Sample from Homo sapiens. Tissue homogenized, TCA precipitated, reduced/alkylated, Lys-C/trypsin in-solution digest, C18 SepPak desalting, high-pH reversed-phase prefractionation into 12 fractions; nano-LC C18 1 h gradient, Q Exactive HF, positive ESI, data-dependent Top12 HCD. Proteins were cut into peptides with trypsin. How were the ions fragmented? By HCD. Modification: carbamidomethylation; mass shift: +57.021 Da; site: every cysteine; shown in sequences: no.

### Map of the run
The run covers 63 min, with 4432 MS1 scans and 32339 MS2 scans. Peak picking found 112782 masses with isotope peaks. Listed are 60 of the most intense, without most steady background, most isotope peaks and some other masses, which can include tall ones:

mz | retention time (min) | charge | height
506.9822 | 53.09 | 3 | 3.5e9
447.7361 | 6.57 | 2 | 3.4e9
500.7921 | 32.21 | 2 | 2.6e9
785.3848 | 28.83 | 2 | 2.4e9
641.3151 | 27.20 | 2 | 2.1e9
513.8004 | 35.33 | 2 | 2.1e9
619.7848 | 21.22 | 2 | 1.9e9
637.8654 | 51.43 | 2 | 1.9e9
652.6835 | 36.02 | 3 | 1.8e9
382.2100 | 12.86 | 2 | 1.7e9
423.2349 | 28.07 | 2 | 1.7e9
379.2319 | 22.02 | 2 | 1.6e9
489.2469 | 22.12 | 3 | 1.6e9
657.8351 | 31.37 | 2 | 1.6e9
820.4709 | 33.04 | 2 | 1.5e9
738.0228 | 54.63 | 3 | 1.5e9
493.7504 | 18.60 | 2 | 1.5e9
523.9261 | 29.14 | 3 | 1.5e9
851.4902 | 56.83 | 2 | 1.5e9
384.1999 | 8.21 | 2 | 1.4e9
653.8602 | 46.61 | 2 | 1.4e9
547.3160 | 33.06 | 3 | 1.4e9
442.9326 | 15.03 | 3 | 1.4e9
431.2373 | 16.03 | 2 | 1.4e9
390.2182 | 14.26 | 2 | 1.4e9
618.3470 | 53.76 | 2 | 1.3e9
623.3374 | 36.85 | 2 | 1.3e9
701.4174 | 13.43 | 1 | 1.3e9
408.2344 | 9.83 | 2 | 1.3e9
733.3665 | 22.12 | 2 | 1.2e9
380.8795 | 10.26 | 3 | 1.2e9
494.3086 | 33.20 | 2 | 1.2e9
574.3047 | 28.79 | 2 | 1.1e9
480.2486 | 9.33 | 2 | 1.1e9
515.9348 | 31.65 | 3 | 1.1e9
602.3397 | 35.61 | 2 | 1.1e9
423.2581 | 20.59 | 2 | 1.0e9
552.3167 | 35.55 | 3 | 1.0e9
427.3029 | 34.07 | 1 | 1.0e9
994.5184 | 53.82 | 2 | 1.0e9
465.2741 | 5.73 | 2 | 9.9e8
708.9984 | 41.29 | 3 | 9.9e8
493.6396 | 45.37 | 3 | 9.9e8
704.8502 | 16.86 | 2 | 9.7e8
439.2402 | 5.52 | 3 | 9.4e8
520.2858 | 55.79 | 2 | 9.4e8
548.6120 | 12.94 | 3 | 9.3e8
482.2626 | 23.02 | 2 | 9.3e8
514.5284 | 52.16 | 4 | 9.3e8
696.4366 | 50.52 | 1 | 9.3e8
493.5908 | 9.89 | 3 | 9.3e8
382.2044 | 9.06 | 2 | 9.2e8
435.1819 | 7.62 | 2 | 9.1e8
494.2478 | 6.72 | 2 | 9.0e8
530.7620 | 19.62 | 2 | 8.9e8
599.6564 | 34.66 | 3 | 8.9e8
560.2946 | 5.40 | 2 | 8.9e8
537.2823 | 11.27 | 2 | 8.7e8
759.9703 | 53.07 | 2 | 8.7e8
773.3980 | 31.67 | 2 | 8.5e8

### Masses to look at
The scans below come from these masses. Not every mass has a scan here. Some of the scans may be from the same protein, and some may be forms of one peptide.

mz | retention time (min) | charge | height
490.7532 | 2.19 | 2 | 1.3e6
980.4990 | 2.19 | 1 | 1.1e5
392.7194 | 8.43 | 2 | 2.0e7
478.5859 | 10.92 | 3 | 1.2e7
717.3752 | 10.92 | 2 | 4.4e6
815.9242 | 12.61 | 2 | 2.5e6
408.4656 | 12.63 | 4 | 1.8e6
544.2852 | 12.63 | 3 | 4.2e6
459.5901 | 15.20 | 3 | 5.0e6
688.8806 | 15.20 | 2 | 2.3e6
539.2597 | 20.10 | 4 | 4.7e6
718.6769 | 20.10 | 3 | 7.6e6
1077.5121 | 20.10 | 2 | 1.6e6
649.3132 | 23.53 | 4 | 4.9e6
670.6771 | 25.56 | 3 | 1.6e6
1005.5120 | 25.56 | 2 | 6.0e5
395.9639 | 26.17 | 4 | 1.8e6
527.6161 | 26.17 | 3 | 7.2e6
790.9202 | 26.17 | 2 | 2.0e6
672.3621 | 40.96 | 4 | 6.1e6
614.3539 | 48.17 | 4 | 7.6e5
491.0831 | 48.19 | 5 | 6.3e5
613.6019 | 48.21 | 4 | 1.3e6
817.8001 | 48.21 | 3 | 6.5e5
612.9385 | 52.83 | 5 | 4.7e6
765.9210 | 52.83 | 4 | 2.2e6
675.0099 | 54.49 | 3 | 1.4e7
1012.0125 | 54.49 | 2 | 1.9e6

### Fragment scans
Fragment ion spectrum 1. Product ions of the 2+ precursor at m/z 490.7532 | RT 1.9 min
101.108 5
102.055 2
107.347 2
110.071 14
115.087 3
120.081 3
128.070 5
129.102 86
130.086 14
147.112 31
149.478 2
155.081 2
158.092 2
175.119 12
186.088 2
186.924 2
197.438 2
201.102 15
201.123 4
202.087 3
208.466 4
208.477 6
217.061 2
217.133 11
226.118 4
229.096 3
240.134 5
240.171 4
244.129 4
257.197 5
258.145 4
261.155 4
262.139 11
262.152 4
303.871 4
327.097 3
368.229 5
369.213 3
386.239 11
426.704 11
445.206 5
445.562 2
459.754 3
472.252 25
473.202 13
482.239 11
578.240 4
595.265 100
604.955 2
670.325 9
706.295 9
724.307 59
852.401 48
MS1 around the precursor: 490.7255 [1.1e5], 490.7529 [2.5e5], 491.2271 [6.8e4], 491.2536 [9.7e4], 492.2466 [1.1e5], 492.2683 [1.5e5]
Candidates, best first:
1) KKEPYCR (0.98)
Fragment ions: a1 at 101.108, E immonium at 102.055, y1-NH3 at 158.092, y1 at 175.119, int KE-H2O at 240.134, b2-NH3 at 240.171, b2 at 257.197, int KE at 258.145, b3-H2O at 368.229, b3-NH3 at 369.213, b3 at 386.239, y6 2+ at 426.704, prec-NH3 2+ at 482.239, y4-NH3 at 578.240, y4 at 595.265, y5-H2O at 706.295, y5 at 724.307, y6 at 852.401

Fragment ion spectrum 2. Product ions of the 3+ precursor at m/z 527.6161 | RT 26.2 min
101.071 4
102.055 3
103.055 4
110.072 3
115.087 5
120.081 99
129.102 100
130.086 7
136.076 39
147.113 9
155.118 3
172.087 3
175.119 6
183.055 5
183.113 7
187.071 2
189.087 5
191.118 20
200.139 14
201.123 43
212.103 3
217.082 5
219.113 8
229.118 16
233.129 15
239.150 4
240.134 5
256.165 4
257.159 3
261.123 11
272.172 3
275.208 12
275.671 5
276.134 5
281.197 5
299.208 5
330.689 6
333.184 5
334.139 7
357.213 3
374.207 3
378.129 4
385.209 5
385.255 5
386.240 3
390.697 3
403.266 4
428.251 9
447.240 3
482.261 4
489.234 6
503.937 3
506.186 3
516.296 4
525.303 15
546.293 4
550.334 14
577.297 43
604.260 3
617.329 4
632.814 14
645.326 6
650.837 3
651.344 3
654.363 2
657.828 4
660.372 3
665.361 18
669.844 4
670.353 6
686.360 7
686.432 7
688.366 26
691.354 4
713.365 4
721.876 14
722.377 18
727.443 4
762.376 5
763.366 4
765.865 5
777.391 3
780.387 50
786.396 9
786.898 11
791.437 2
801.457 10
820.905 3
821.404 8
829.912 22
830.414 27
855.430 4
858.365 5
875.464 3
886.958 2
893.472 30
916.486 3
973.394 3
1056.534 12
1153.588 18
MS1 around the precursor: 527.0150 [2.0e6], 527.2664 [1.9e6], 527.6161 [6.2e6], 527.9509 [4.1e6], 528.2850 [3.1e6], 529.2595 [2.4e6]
Candidates, best first:
1) AKVQ[Deamidated]PYLDDFQKK (0.99)
Fragment ions: Q immonium at 101.071, F immonium at 120.081, y1-H2O at 129.102, y1-NH3 at 130.086, Y immonium at 136.076, y1 at 147.113, b2-NH3 at 183.113, b2 at 200.139, int VQ[Deamidated]-CO at 201.123, int VQ[Deamidated] at 229.118, int PY-CO at 233.129, int QK at 257.159, int PY at 261.123, y2 at 275.208, y4 2+ at 275.671, int FQ at 276.134, b3-H2O at 281.197, b3 at 299.208, y5 2+ at 333.184, int KVQ[Deamidated] at 357.213, int PYL at 374.207, int DDF at 378.129, y3-H2O at 385.255, y3-NH3 at 386.240, y6 2+ at 390.697, y3 at 403.266, b4 at 428.251, y7 2+ at 447.240, int VQ[Deamidated]PY at 489.234, y12 3+ at 503.937, int DDFQ at 506.186, b5 at 525.303, y4 at 550.334, y9 2+ at 577.297, int PYLDD at 604.260, y10-H2O 2+ at 632.814, a6 at 660.372, y5 at 665.361, b6-H2O at 670.353, b6 at 688.366, y11 2+ at 691.354, y6-H2O at 762.376, y6-NH3 at 763.366, y6 at 780.387, b7 at 801.457, y7-H2O at 875.464, y7 at 893.472, b8 at 916.486, y8 at 1056.534, y9 at 1153.588

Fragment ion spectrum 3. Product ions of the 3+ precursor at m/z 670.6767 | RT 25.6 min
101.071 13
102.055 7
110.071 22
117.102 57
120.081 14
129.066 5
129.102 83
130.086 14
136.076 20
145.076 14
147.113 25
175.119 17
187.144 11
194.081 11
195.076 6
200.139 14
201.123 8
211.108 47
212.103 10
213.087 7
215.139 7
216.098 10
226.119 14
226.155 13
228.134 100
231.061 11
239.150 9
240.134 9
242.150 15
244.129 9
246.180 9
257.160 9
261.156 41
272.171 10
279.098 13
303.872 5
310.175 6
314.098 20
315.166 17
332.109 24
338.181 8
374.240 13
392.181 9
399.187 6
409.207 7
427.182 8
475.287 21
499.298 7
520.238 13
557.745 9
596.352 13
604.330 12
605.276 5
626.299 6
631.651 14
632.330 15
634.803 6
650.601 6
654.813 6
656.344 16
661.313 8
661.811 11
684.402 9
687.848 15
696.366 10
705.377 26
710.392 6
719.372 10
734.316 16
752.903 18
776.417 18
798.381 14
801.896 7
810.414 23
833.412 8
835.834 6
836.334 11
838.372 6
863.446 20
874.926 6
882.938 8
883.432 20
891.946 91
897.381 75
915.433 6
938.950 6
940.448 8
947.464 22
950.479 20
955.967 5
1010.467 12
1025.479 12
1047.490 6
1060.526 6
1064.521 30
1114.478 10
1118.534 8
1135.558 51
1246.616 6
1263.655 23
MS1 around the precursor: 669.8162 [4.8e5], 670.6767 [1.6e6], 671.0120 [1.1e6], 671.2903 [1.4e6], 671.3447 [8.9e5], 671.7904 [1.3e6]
Candidates, best first:
1) VQYDLQKANSSATETINK (0.99)
Fragment ions: Q immonium at 101.071, E immonium at 102.055, y1-H2O at 129.102, y1-NH3 at 130.086, Y immonium at 136.076, y1 at 147.113, int TI-CO at 187.144, a2 at 200.139, b2-NH3 at 211.108, int TI at 215.139, b2 at 228.134, int LQ at 242.150, y2-NH3 at 244.129, int QK at 257.160, y2 at 261.156, int YD at 279.098, y3 at 374.240, int YDL at 392.181, y4 at 475.287, int QYDL at 520.238, y5 at 604.330, y12 2+ at 632.330, y13-NH3 2+ at 687.848, y13 2+ at 696.366, y6 at 705.377, y14 2+ at 752.903, y7 at 776.417, y15-NH3 2+ at 801.896, y15 2+ at 810.414, y8 at 863.446, y16-H2O 2+ at 882.938, y16-NH3 2+ at 883.432, y16 2+ at 891.946, y17-NH3 2+ at 947.464, y9 at 950.479, y17 2+ at 955.967, y10-NH3 at 1047.490, y10 at 1064.521, y11-NH3 at 1118.534, y11 at 1135.558, y12-NH3 at 1246.616, y12 at 1263.655
Looks chimeric with: DDTIYEDEDVK, charge 2, m/z 671.29; its peaks: b2 at 231.061, y2 at 246.180, b3 at 332.109, y5 at 605.276, y6 at 734.316, y7 at 897.381, y8 at 1010.467

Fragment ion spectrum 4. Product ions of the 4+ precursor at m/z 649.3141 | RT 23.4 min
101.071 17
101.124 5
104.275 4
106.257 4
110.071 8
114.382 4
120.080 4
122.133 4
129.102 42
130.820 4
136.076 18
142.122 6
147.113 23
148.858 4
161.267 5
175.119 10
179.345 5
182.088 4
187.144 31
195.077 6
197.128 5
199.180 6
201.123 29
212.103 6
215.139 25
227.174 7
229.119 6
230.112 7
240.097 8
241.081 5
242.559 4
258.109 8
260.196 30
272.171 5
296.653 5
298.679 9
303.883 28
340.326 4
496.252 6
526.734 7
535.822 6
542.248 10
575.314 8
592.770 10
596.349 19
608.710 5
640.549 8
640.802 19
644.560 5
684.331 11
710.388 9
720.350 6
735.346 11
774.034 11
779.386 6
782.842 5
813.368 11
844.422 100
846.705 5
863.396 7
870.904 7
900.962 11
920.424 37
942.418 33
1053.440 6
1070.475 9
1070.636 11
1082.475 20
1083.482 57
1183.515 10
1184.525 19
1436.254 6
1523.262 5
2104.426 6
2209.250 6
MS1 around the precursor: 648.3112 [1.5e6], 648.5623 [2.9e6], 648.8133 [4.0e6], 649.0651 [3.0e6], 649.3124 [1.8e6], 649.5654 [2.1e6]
Candidates, best first: no reliable match

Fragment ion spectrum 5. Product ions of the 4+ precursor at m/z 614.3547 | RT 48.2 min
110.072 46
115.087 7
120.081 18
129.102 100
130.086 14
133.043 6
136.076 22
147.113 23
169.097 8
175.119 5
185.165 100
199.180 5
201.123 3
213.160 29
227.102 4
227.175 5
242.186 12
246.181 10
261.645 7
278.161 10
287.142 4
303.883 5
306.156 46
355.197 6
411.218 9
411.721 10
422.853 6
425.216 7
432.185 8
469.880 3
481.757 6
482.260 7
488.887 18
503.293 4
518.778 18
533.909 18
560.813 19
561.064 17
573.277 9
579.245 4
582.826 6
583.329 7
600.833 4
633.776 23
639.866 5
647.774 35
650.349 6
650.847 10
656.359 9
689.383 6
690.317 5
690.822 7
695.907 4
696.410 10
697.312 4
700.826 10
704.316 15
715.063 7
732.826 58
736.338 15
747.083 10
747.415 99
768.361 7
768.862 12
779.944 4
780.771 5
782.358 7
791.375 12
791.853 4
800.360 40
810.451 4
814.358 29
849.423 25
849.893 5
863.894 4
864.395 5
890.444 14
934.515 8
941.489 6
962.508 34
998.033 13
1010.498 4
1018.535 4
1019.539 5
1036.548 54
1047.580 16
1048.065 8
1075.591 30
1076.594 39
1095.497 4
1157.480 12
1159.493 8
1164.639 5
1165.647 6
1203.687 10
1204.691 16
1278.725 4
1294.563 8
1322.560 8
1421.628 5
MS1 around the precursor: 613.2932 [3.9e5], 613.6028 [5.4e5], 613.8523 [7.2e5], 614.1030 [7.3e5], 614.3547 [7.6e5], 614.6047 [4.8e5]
Candidates, best first:
1) IVPFRGDYLLLKPEKCYLVK with an M+3 precursor (0.90)
Fragment ions: F immonium at 120.081, y1-H2O at 129.102, y1-NH3 at 130.086, C(cam) immonium at 133.043, Y immonium at 136.076, y1 at 147.113, a2 at 185.165, b2 at 213.160, y2 at 246.181, int KPE at 355.197, y8 2+ at 518.778, int PFRGD at 573.277, y9 2+ at 582.826, y9 2+ isotope at 583.329, y11 2+ at 695.907, y11 2+ isotope at 696.410, int PFRGDY at 736.338, y18 3+ at 747.083, y18 3+ isotope at 747.415, int PEKCYL at 791.375, y6 at 810.451, y8-H2O at 1018.535, y8-H2O isotope at 1019.539, y8 at 1036.548, y9 at 1164.639, y9 isotope at 1165.647

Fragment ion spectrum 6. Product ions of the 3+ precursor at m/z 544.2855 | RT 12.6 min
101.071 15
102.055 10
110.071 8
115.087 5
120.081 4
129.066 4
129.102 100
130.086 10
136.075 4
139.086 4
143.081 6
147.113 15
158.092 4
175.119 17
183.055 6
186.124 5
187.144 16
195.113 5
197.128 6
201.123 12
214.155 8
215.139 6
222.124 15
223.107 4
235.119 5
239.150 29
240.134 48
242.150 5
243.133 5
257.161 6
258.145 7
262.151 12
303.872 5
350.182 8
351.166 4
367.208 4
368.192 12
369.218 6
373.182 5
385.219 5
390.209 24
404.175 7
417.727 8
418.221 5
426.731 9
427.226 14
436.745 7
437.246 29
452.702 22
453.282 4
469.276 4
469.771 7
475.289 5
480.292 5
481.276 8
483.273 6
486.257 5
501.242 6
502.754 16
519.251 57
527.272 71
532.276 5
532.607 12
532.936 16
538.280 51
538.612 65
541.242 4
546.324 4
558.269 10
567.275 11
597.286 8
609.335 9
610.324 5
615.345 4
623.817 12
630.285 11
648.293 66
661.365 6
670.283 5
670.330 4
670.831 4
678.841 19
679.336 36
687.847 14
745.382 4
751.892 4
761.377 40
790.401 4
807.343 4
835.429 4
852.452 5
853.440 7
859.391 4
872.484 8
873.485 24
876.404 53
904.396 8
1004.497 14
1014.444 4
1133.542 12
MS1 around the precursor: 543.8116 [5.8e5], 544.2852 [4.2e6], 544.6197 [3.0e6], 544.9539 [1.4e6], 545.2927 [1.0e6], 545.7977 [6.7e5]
Candidates, best first:
1) QKQIEKDLEEQSR (0.99)
Fragment ions: a1 at 101.071, E immonium at 102.055, b2-H2O 2+ at 120.081, y1-NH3 at 158.092, y1 at 175.119, int QI-CO at 214.155, int IE-CO at 215.139, b2-H2O at 239.150, b2-NH3 at 240.134, int QI at 242.150, int IE at 243.133, b2 at 257.161, int EK at 258.145, y2 at 262.151, b3-H2O at 367.208, b3-NH3 at 368.192, b6-H2O 2+ at 369.218, y3-NH3 at 373.182, b3 at 385.219, y3 at 390.209, b7-H2O 2+ at 426.731, b7-NH3 2+ at 427.226, b4-H2O at 480.292, b4-NH3 at 481.276, b8-H2O 2+ at 483.273, int IEKD at 486.257, y4-H2O at 501.242, y8 2+ at 502.754, y4 at 519.251, prec-H2O 3+ at 538.280, prec-NH3 3+ at 538.612, y9-H2O 2+ at 558.269, y9 2+ at 567.275, b5-H2O at 609.335, b5-NH3 at 610.324, y10 2+ at 623.817, y5-H2O at 630.285, y5 at 648.293, y11-H2O 2+ at 678.841, y11-NH3 2+ at 679.336, y11 2+ at 687.847, y12 2+ at 751.892, y6 at 761.377, b7-H2O at 852.452, b7-NH3 at 853.440, y7 at 876.404, y8 at 1004.497, y9 at 1133.542

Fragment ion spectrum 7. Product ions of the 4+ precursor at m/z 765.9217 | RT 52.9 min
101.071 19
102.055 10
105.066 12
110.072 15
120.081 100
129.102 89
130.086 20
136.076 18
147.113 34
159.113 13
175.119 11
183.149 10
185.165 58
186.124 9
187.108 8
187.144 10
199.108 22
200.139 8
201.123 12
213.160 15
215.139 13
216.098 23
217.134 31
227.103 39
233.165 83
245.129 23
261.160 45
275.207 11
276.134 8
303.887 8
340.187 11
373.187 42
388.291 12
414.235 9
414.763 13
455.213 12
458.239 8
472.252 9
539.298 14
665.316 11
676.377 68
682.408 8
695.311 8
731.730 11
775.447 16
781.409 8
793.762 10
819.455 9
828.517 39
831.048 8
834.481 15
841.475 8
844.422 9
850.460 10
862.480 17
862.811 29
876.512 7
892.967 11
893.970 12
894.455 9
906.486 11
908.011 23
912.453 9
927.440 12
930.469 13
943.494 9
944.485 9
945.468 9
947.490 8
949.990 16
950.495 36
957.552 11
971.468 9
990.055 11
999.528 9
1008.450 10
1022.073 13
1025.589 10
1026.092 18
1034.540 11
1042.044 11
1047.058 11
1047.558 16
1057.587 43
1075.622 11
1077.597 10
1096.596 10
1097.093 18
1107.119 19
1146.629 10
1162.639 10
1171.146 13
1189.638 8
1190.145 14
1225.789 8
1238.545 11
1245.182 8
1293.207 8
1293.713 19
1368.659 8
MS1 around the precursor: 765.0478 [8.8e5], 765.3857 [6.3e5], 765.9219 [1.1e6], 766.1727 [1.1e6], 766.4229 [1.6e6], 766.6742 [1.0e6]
Candidates, best first:
1) FLSQPFQVAEVFTGHM[Oxidation]GKLVPLKETIK (0.90)
Fragment ions: Q immonium at 101.071, E immonium at 102.055, H immonium at 110.072, F immonium at 120.081, y1-H2O at 129.102, y1-NH3 at 130.086, y1 at 147.113, a2 at 233.165, b2 at 261.160, int QPF at 373.187, y7 2+ at 414.763, b4-H2O at 458.239, int PFQV at 472.252, int PLKETI at 682.408, y14-NH3 2+ at 775.447, y7 at 828.517, y15 2+ at 834.481, y23 3+ at 862.480, y23 3+ isotope at 862.811, y16 2+ at 908.011, b8-NH3 at 930.469, b8 at 947.490, y17 2+ at 957.552, y18 2+ at 1022.073, y19-CH4SO 2+ at 1025.589, y19-CH4SO 2+ isotope at 1026.092, y19 2+ at 1057.587, y20 2+ at 1107.119, y21-NH3 2+ at 1162.639, y21 2+ at 1171.146, y11 at 1225.789, y23 2+ at 1293.207, y23 2+ isotope at 1293.713

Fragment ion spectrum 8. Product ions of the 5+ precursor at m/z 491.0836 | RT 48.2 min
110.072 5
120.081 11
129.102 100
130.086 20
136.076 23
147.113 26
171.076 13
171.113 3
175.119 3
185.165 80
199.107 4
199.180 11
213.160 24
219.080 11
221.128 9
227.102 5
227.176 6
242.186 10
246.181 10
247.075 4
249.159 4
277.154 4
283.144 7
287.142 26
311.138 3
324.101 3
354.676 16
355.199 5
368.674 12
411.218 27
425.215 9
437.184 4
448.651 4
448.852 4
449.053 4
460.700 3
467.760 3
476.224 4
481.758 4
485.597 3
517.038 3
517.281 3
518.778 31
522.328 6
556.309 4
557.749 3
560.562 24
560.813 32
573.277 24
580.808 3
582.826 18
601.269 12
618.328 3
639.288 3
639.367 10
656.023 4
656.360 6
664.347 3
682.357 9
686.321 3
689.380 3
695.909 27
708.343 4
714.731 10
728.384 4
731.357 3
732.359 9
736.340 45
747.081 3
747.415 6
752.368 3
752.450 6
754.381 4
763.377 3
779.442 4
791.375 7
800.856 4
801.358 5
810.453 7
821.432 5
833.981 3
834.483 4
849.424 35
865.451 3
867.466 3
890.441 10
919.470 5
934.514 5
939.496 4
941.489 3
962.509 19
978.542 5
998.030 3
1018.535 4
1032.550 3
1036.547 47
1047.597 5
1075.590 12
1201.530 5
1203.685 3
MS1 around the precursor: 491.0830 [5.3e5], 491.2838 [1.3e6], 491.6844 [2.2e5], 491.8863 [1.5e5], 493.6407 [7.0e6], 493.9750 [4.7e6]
Candidates, best first:
1) IVPFRGDYLLLKPEKCYLVK (0.99)
Fragment ions: F immonium at 120.081, y1-H2O at 129.102, y1-NH3 at 130.086, Y immonium at 136.076, y1 at 147.113, a2 at 185.165, b2 at 213.160, y2 at 246.181, int KPE at 355.199, int CYL at 437.184, y18 5+ at 448.651, y18 5+ isotope at 448.852, y18 5+ 2nd isotope at 449.053, int FRGD at 476.224, y8 2+ at 518.778, y4 at 522.328, int PFRGD at 573.277, y9 2+ at 582.826, y10 2+ at 639.367, y5 at 682.357, y11 2+ at 695.909, y17 3+ at 714.731, int PFRGDY at 736.340, y18 3+ at 747.081, y18 3+ isotope at 747.415, y12 2+ at 752.450, int PEKCYL at 791.375, y6 at 810.453, y13 2+ at 833.981, y13 2+ isotope at 834.483, y7 at 939.496, y8-H2O at 1018.535, y8 at 1036.547

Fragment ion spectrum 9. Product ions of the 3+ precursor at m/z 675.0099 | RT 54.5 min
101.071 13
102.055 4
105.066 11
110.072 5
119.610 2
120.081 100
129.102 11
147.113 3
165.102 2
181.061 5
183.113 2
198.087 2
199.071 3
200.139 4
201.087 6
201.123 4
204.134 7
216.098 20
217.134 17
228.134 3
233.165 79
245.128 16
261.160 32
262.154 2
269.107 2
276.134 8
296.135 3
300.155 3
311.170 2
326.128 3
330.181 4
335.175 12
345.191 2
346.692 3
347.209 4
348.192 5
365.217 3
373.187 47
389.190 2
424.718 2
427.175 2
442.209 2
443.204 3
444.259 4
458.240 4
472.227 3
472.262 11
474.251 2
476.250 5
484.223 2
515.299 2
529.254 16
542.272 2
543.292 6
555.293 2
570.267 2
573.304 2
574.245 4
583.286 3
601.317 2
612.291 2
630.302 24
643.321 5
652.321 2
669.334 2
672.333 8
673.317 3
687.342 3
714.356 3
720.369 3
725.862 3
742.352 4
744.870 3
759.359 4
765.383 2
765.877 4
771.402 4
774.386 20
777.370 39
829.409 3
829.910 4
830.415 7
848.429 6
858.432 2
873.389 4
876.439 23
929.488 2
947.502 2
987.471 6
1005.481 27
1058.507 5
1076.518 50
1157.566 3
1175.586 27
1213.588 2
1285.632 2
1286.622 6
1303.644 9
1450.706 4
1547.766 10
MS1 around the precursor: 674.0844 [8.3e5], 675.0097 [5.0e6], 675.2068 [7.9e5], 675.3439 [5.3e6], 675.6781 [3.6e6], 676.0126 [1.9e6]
Against scan 7, this peptide measures about 1037.65 Da lighter. Recurring here: that scan's b2, b8 and y1. Shifted by that mass, divided by the ion's charge: that scan's y16 2+ to 389.190 (y7 2+ here), y21 2+ to 652.321 (y12 2+ here), y23 2+ to 774.386 (y14 2+ here).
Candidates, best first:
1) FLSQPFQVAEVFTGHMGK (0.99)
Fragment ions: Q immonium at 101.071, E immonium at 102.055, H immonium at 110.072, F immonium at 120.081, y1-H2O at 129.102, y1 at 147.113, int LS-H2O at 183.113, int SQ-H2O at 198.087, int QV-CO at 200.139, int AE at 201.087, int LS at 201.123, y2 at 204.134, int SQ at 216.098, int PF-CO at 217.134, int QV at 228.134, a2 at 233.165, int PF at 245.128, b2 at 261.160, int HM at 269.107, int FQ at 276.134, int TGH at 296.135, int VAE at 300.155, int GHM at 326.128, b3-H2O at 330.181, y3 at 335.175, b3 at 348.192, int QPF at 373.187, y7 2+ at 389.190, int TGHM at 427.175, int FTGH at 443.204, b4-H2O at 458.240, b4 at 476.250, y5 at 529.254, int PFQVA at 543.292, b5-H2O at 555.293, b5 at 573.304, y6-H2O at 612.291, y6 at 630.302, y12-H2O 2+ at 643.321, y12 2+ at 652.321, prec-NH3 3+ at 669.334, int PFQVAE at 672.333, b6 at 720.369, y13 2+ at 725.862, y7-H2O at 759.359, y14-H2O 2+ at 765.383, y14-NH3 2+ at 765.877, y14 2+ at 774.386, y7 at 777.370, y15-H2O 2+ at 829.409, y15-NH3 2+ at 829.910, b7-H2O at 830.415, b7 at 848.429, y8-H2O at 858.432, y8 at 876.439, b8-H2O at 929.488, b8 at 947.502, y9-H2O at 987.471, y9 at 1005.481, y10-H2O at 1058.507, y10 at 1076.518, y11-H2O at 1157.566, y11 at 1175.586, y12-H2O at 1285.632, y12-NH3 at 1286.622, y12 at 1303.644, y13 at 1450.706, y14 at 1547.766

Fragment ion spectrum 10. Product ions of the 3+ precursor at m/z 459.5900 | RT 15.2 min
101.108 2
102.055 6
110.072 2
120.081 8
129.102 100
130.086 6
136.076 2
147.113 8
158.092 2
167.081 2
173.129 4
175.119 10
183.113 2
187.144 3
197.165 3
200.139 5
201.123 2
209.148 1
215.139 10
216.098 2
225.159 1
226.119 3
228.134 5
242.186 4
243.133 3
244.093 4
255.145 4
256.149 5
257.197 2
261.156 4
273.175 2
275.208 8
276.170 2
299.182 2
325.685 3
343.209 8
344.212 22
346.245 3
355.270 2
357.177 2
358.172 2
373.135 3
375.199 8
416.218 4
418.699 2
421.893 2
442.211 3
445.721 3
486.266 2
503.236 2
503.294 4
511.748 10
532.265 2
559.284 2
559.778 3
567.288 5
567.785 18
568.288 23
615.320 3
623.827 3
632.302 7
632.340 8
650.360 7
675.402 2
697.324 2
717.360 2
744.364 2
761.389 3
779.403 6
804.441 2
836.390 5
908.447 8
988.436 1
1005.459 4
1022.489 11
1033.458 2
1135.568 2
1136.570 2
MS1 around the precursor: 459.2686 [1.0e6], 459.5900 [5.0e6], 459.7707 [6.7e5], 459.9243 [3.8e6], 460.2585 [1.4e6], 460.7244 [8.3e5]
Candidates, best first:
1) IKINEEFKNNK (0.99)
Fragment ions: K immonium at 101.108, E immonium at 102.055, F immonium at 120.081, y1-H2O at 129.102, y1-NH3 at 130.086, y1 at 147.113, b2-NH3 at 225.159, b2 at 242.186, y2 at 261.156, y5 2+ at 325.685, b3 at 355.270, int INE at 357.177, y3-NH3 at 358.172, int NEE at 373.135, y3 at 375.199, y10 3+ at 421.893, y7-H2O 2+ at 445.721, y4-NH3 at 486.266, y8-NH3 2+ at 503.236, y4 at 503.294, y8 2+ at 511.748, y9-H2O 2+ at 559.284, y9-NH3 2+ at 559.778, y9 2+ at 568.288, y10-NH3 2+ at 623.827, y10 2+ at 632.340, y5 at 650.360, y6-H2O at 761.389, y6 at 779.403, y7 at 908.447, y8-NH3 at 1005.459, y8 at 1022.489, y9 at 1135.568, y9 isotope at 1136.570

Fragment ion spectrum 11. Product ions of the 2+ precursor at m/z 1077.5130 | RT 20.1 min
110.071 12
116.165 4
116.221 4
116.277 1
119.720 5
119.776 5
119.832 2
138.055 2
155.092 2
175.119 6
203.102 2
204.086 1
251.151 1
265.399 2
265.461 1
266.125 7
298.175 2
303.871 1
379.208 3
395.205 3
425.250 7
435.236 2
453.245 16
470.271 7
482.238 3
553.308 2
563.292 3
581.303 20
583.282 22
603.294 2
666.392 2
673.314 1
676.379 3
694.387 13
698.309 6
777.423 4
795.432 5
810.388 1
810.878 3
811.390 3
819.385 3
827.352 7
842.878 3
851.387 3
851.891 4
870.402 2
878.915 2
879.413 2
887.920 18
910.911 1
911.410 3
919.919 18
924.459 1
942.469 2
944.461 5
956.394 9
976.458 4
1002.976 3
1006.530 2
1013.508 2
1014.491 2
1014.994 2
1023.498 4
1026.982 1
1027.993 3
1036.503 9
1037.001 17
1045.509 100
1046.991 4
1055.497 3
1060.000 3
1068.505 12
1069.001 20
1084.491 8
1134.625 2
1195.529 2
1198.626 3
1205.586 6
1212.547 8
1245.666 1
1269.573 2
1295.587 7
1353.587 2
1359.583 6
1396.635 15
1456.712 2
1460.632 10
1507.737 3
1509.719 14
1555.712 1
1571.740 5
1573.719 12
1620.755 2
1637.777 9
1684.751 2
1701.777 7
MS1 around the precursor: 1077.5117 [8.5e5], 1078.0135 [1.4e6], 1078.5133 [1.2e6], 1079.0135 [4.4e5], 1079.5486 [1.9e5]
Candidates, best first:
1) TTIHQLTM[Oxidation]QKEEDTSGYR (0.99)
Fragment ions: H immonium at 110.071, y1 at 175.119, b2 at 203.102, int IH at 251.151, int HQ at 266.125, b3-H2O at 298.175, int IHQ at 379.208, y3 at 395.205, a4 at 425.250, b4-H2O at 435.236, b4 at 453.245, y4 at 482.238, a5 at 553.308, b5-H2O at 563.292, b5 at 581.303, y5 at 583.282, a6 at 666.392, b6-H2O at 676.379, b6 at 694.387, y6 at 698.309, b7-H2O at 777.423, b7 at 795.432, y14-CH4SO 2+ at 819.385, y7 at 827.352, y14-NH3 2+ at 842.878, y14 2+ at 851.387, y14 2+ isotope at 851.891, y15-CH4SO 2+ at 887.920, y15-H2O 2+ at 910.911, y15-NH3 2+ at 911.410, y15 2+ at 919.919, b8-H2O at 924.459, b8 at 942.469, y16-CH4SO 2+ at 944.461, y8 at 956.394, y16 2+ at 976.458, b9-CH4SO at 1006.530, y17 2+ at 1026.982, prec-CH4SO 2+ at 1045.509, prec-H2O 2+ at 1068.505, prec-NH3 2+ at 1069.001, y9 at 1084.491, b10-CH4SO at 1134.625, y10-NH3 at 1195.529, b10 at 1198.626, y10 at 1212.547, y11-CH4SO at 1295.587, y11 at 1359.583, y12-CH4SO at 1396.635, b12 at 1456.712, y12 at 1460.632, b13-CH4SO at 1507.737, y13-CH4SO at 1509.719, y13-H2O at 1555.712, b13 at 1571.740, y13 at 1573.719, y14-CH4SO at 1637.777, y14-NH3 at 1684.751, y14 at 1701.777

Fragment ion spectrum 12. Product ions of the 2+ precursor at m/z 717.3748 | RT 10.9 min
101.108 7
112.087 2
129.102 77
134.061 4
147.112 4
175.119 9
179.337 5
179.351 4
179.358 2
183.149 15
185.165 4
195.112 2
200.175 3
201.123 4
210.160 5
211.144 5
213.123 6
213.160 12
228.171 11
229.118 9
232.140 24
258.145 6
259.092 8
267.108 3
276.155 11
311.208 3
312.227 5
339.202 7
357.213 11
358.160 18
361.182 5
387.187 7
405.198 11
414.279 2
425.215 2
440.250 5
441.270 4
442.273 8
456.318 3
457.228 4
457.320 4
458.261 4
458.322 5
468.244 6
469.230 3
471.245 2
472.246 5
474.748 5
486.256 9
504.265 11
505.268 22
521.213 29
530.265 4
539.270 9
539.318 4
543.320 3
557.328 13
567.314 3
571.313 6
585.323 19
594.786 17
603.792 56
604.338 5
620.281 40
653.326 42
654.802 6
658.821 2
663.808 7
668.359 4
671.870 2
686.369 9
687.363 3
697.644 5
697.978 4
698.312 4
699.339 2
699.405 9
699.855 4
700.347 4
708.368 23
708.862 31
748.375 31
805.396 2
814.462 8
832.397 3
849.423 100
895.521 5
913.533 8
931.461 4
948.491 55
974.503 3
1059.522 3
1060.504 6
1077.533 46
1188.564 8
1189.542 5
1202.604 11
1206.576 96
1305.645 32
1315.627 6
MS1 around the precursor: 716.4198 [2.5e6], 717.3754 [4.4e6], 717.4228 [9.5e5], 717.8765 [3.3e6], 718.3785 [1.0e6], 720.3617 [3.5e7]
Candidates, best first:
1) KVEEVTKVCEGR (0.99)
Fragment ions: a1 at 101.108, R-NH3 immonium at 112.087, y1 at 175.119, a2 at 200.175, int VT at 201.123, b2-H2O at 210.160, b2-NH3 at 211.144, b2 at 228.171, int VE at 229.118, y2 at 232.140, int EE at 259.092, b3-H2O at 339.202, b3 at 357.213, int VEE at 358.160, y3 at 361.182, y7 2+ at 425.215, int VEEV at 457.228, a4 at 458.261, b4-H2O at 468.244, b4-NH3 at 469.230, y8 2+ at 474.748, b4 at 486.256, y4 at 521.213, y9-H2O 2+ at 530.265, y9 2+ at 539.270, a5 at 557.328, b5-H2O at 567.314, b5 at 585.323, y10-H2O 2+ at 594.786, y10 2+ at 603.792, y5 at 620.281, y11 2+ at 653.326, b6-H2O at 668.359, b6 at 686.369, prec-H2O 2+ at 708.368, prec-NH3 2+ at 708.862, y6 at 748.375, b7 at 814.462, y7-NH3 at 832.397, y7 at 849.423, b8-H2O at 895.521, b8 at 913.533, y8-NH3 at 931.461, y8 at 948.491, y9-H2O at 1059.522, y9-NH3 at 1060.504, y9 at 1077.533, y10-H2O at 1188.564, y10-NH3 at 1189.542, b10 at 1202.604, y10 at 1206.576, y11 at 1305.645

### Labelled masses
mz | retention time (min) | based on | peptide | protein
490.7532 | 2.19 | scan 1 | KKEPYCR | L2HGDH
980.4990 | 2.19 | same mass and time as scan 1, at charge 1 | KKEPYCR | L2HGDH
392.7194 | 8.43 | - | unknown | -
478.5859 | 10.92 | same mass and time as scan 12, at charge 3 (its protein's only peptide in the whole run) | KVEEVTKVCEGR | NUP62 (rests on one peptide)
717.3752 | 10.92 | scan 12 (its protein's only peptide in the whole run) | KVEEVTKVCEGR | NUP62 (rests on one peptide)
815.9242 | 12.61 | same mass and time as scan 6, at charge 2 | QKQIEKDLEEQSR | APPL1
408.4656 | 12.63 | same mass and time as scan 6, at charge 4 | QKQIEKDLEEQSR | APPL1
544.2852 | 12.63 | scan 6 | QKQIEKDLEEQSR | APPL1
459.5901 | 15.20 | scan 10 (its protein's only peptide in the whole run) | IKINEEFKNNK | LYRM7 (rests on one peptide)
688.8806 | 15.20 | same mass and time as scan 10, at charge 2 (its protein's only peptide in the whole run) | IKINEEFKNNK | LYRM7 (rests on one peptide)
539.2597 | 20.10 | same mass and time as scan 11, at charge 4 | TTIHQLTM[Oxidation]QKEEDTSGYR | DSP
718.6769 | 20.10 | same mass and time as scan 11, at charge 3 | TTIHQLTM[Oxidation]QKEEDTSGYR | DSP
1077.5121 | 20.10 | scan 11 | TTIHQLTM[Oxidation]QKEEDTSGYR | DSP
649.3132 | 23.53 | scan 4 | unknown | -
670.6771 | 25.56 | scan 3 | VQYDLQKANSSATETINK | DSP
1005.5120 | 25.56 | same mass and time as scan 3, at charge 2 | VQYDLQKANSSATETINK | DSP
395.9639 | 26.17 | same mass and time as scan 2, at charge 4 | AKVQ[Deamidated]PYLDDFQKK | APOA1
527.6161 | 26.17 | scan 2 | AKVQ[Deamidated]PYLDDFQKK | APOA1
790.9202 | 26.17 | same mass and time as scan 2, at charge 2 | AKVQ[Deamidated]PYLDDFQKK | APOA1
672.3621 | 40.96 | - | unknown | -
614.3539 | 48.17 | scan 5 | IVPFRGDYLLLKPEKCYLVK with an M+3 precursor | L2HGDH
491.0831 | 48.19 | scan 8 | IVPFRGDYLLLKPEKCYLVK | L2HGDH
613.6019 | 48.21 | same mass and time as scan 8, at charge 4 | IVPFRGDYLLLKPEKCYLVK | L2HGDH
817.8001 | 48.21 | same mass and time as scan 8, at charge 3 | IVPFRGDYLLLKPEKCYLVK | L2HGDH
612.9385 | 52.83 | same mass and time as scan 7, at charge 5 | FLSQPFQVAEVFTGHM[Oxidation]GKLVPLKETIK | ATP5F1B
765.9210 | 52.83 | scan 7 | FLSQPFQVAEVFTGHM[Oxidation]GKLVPLKETIK | ATP5F1B
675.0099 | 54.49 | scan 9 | FLSQPFQVAEVFTGHMGK | ATP5F1B
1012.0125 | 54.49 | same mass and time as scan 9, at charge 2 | FLSQPFQVAEVFTGHMGK | ATP5F1B

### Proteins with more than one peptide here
- Scans 1, 5 and 8: 2 peptides of L-2-hydroxyglutarate dehydrogenase, mitochondrial (L2HGDH, Q9H9P8). These scans cover residues 174-180 and 278-297 of its 463 residues.
- Scans 3 and 11: 2 peptides of Desmoplakin (DSP, P15924). These scans cover residues 1375-1392 and 1510-1527 of its 2871 residues.
- Scans 7 and 9: 2 peptides of ATP synthase F(1) complex subunit beta, mitochondrial (ATP5F1B, P06576). These scans cover residues 463-489 of its 529 residues.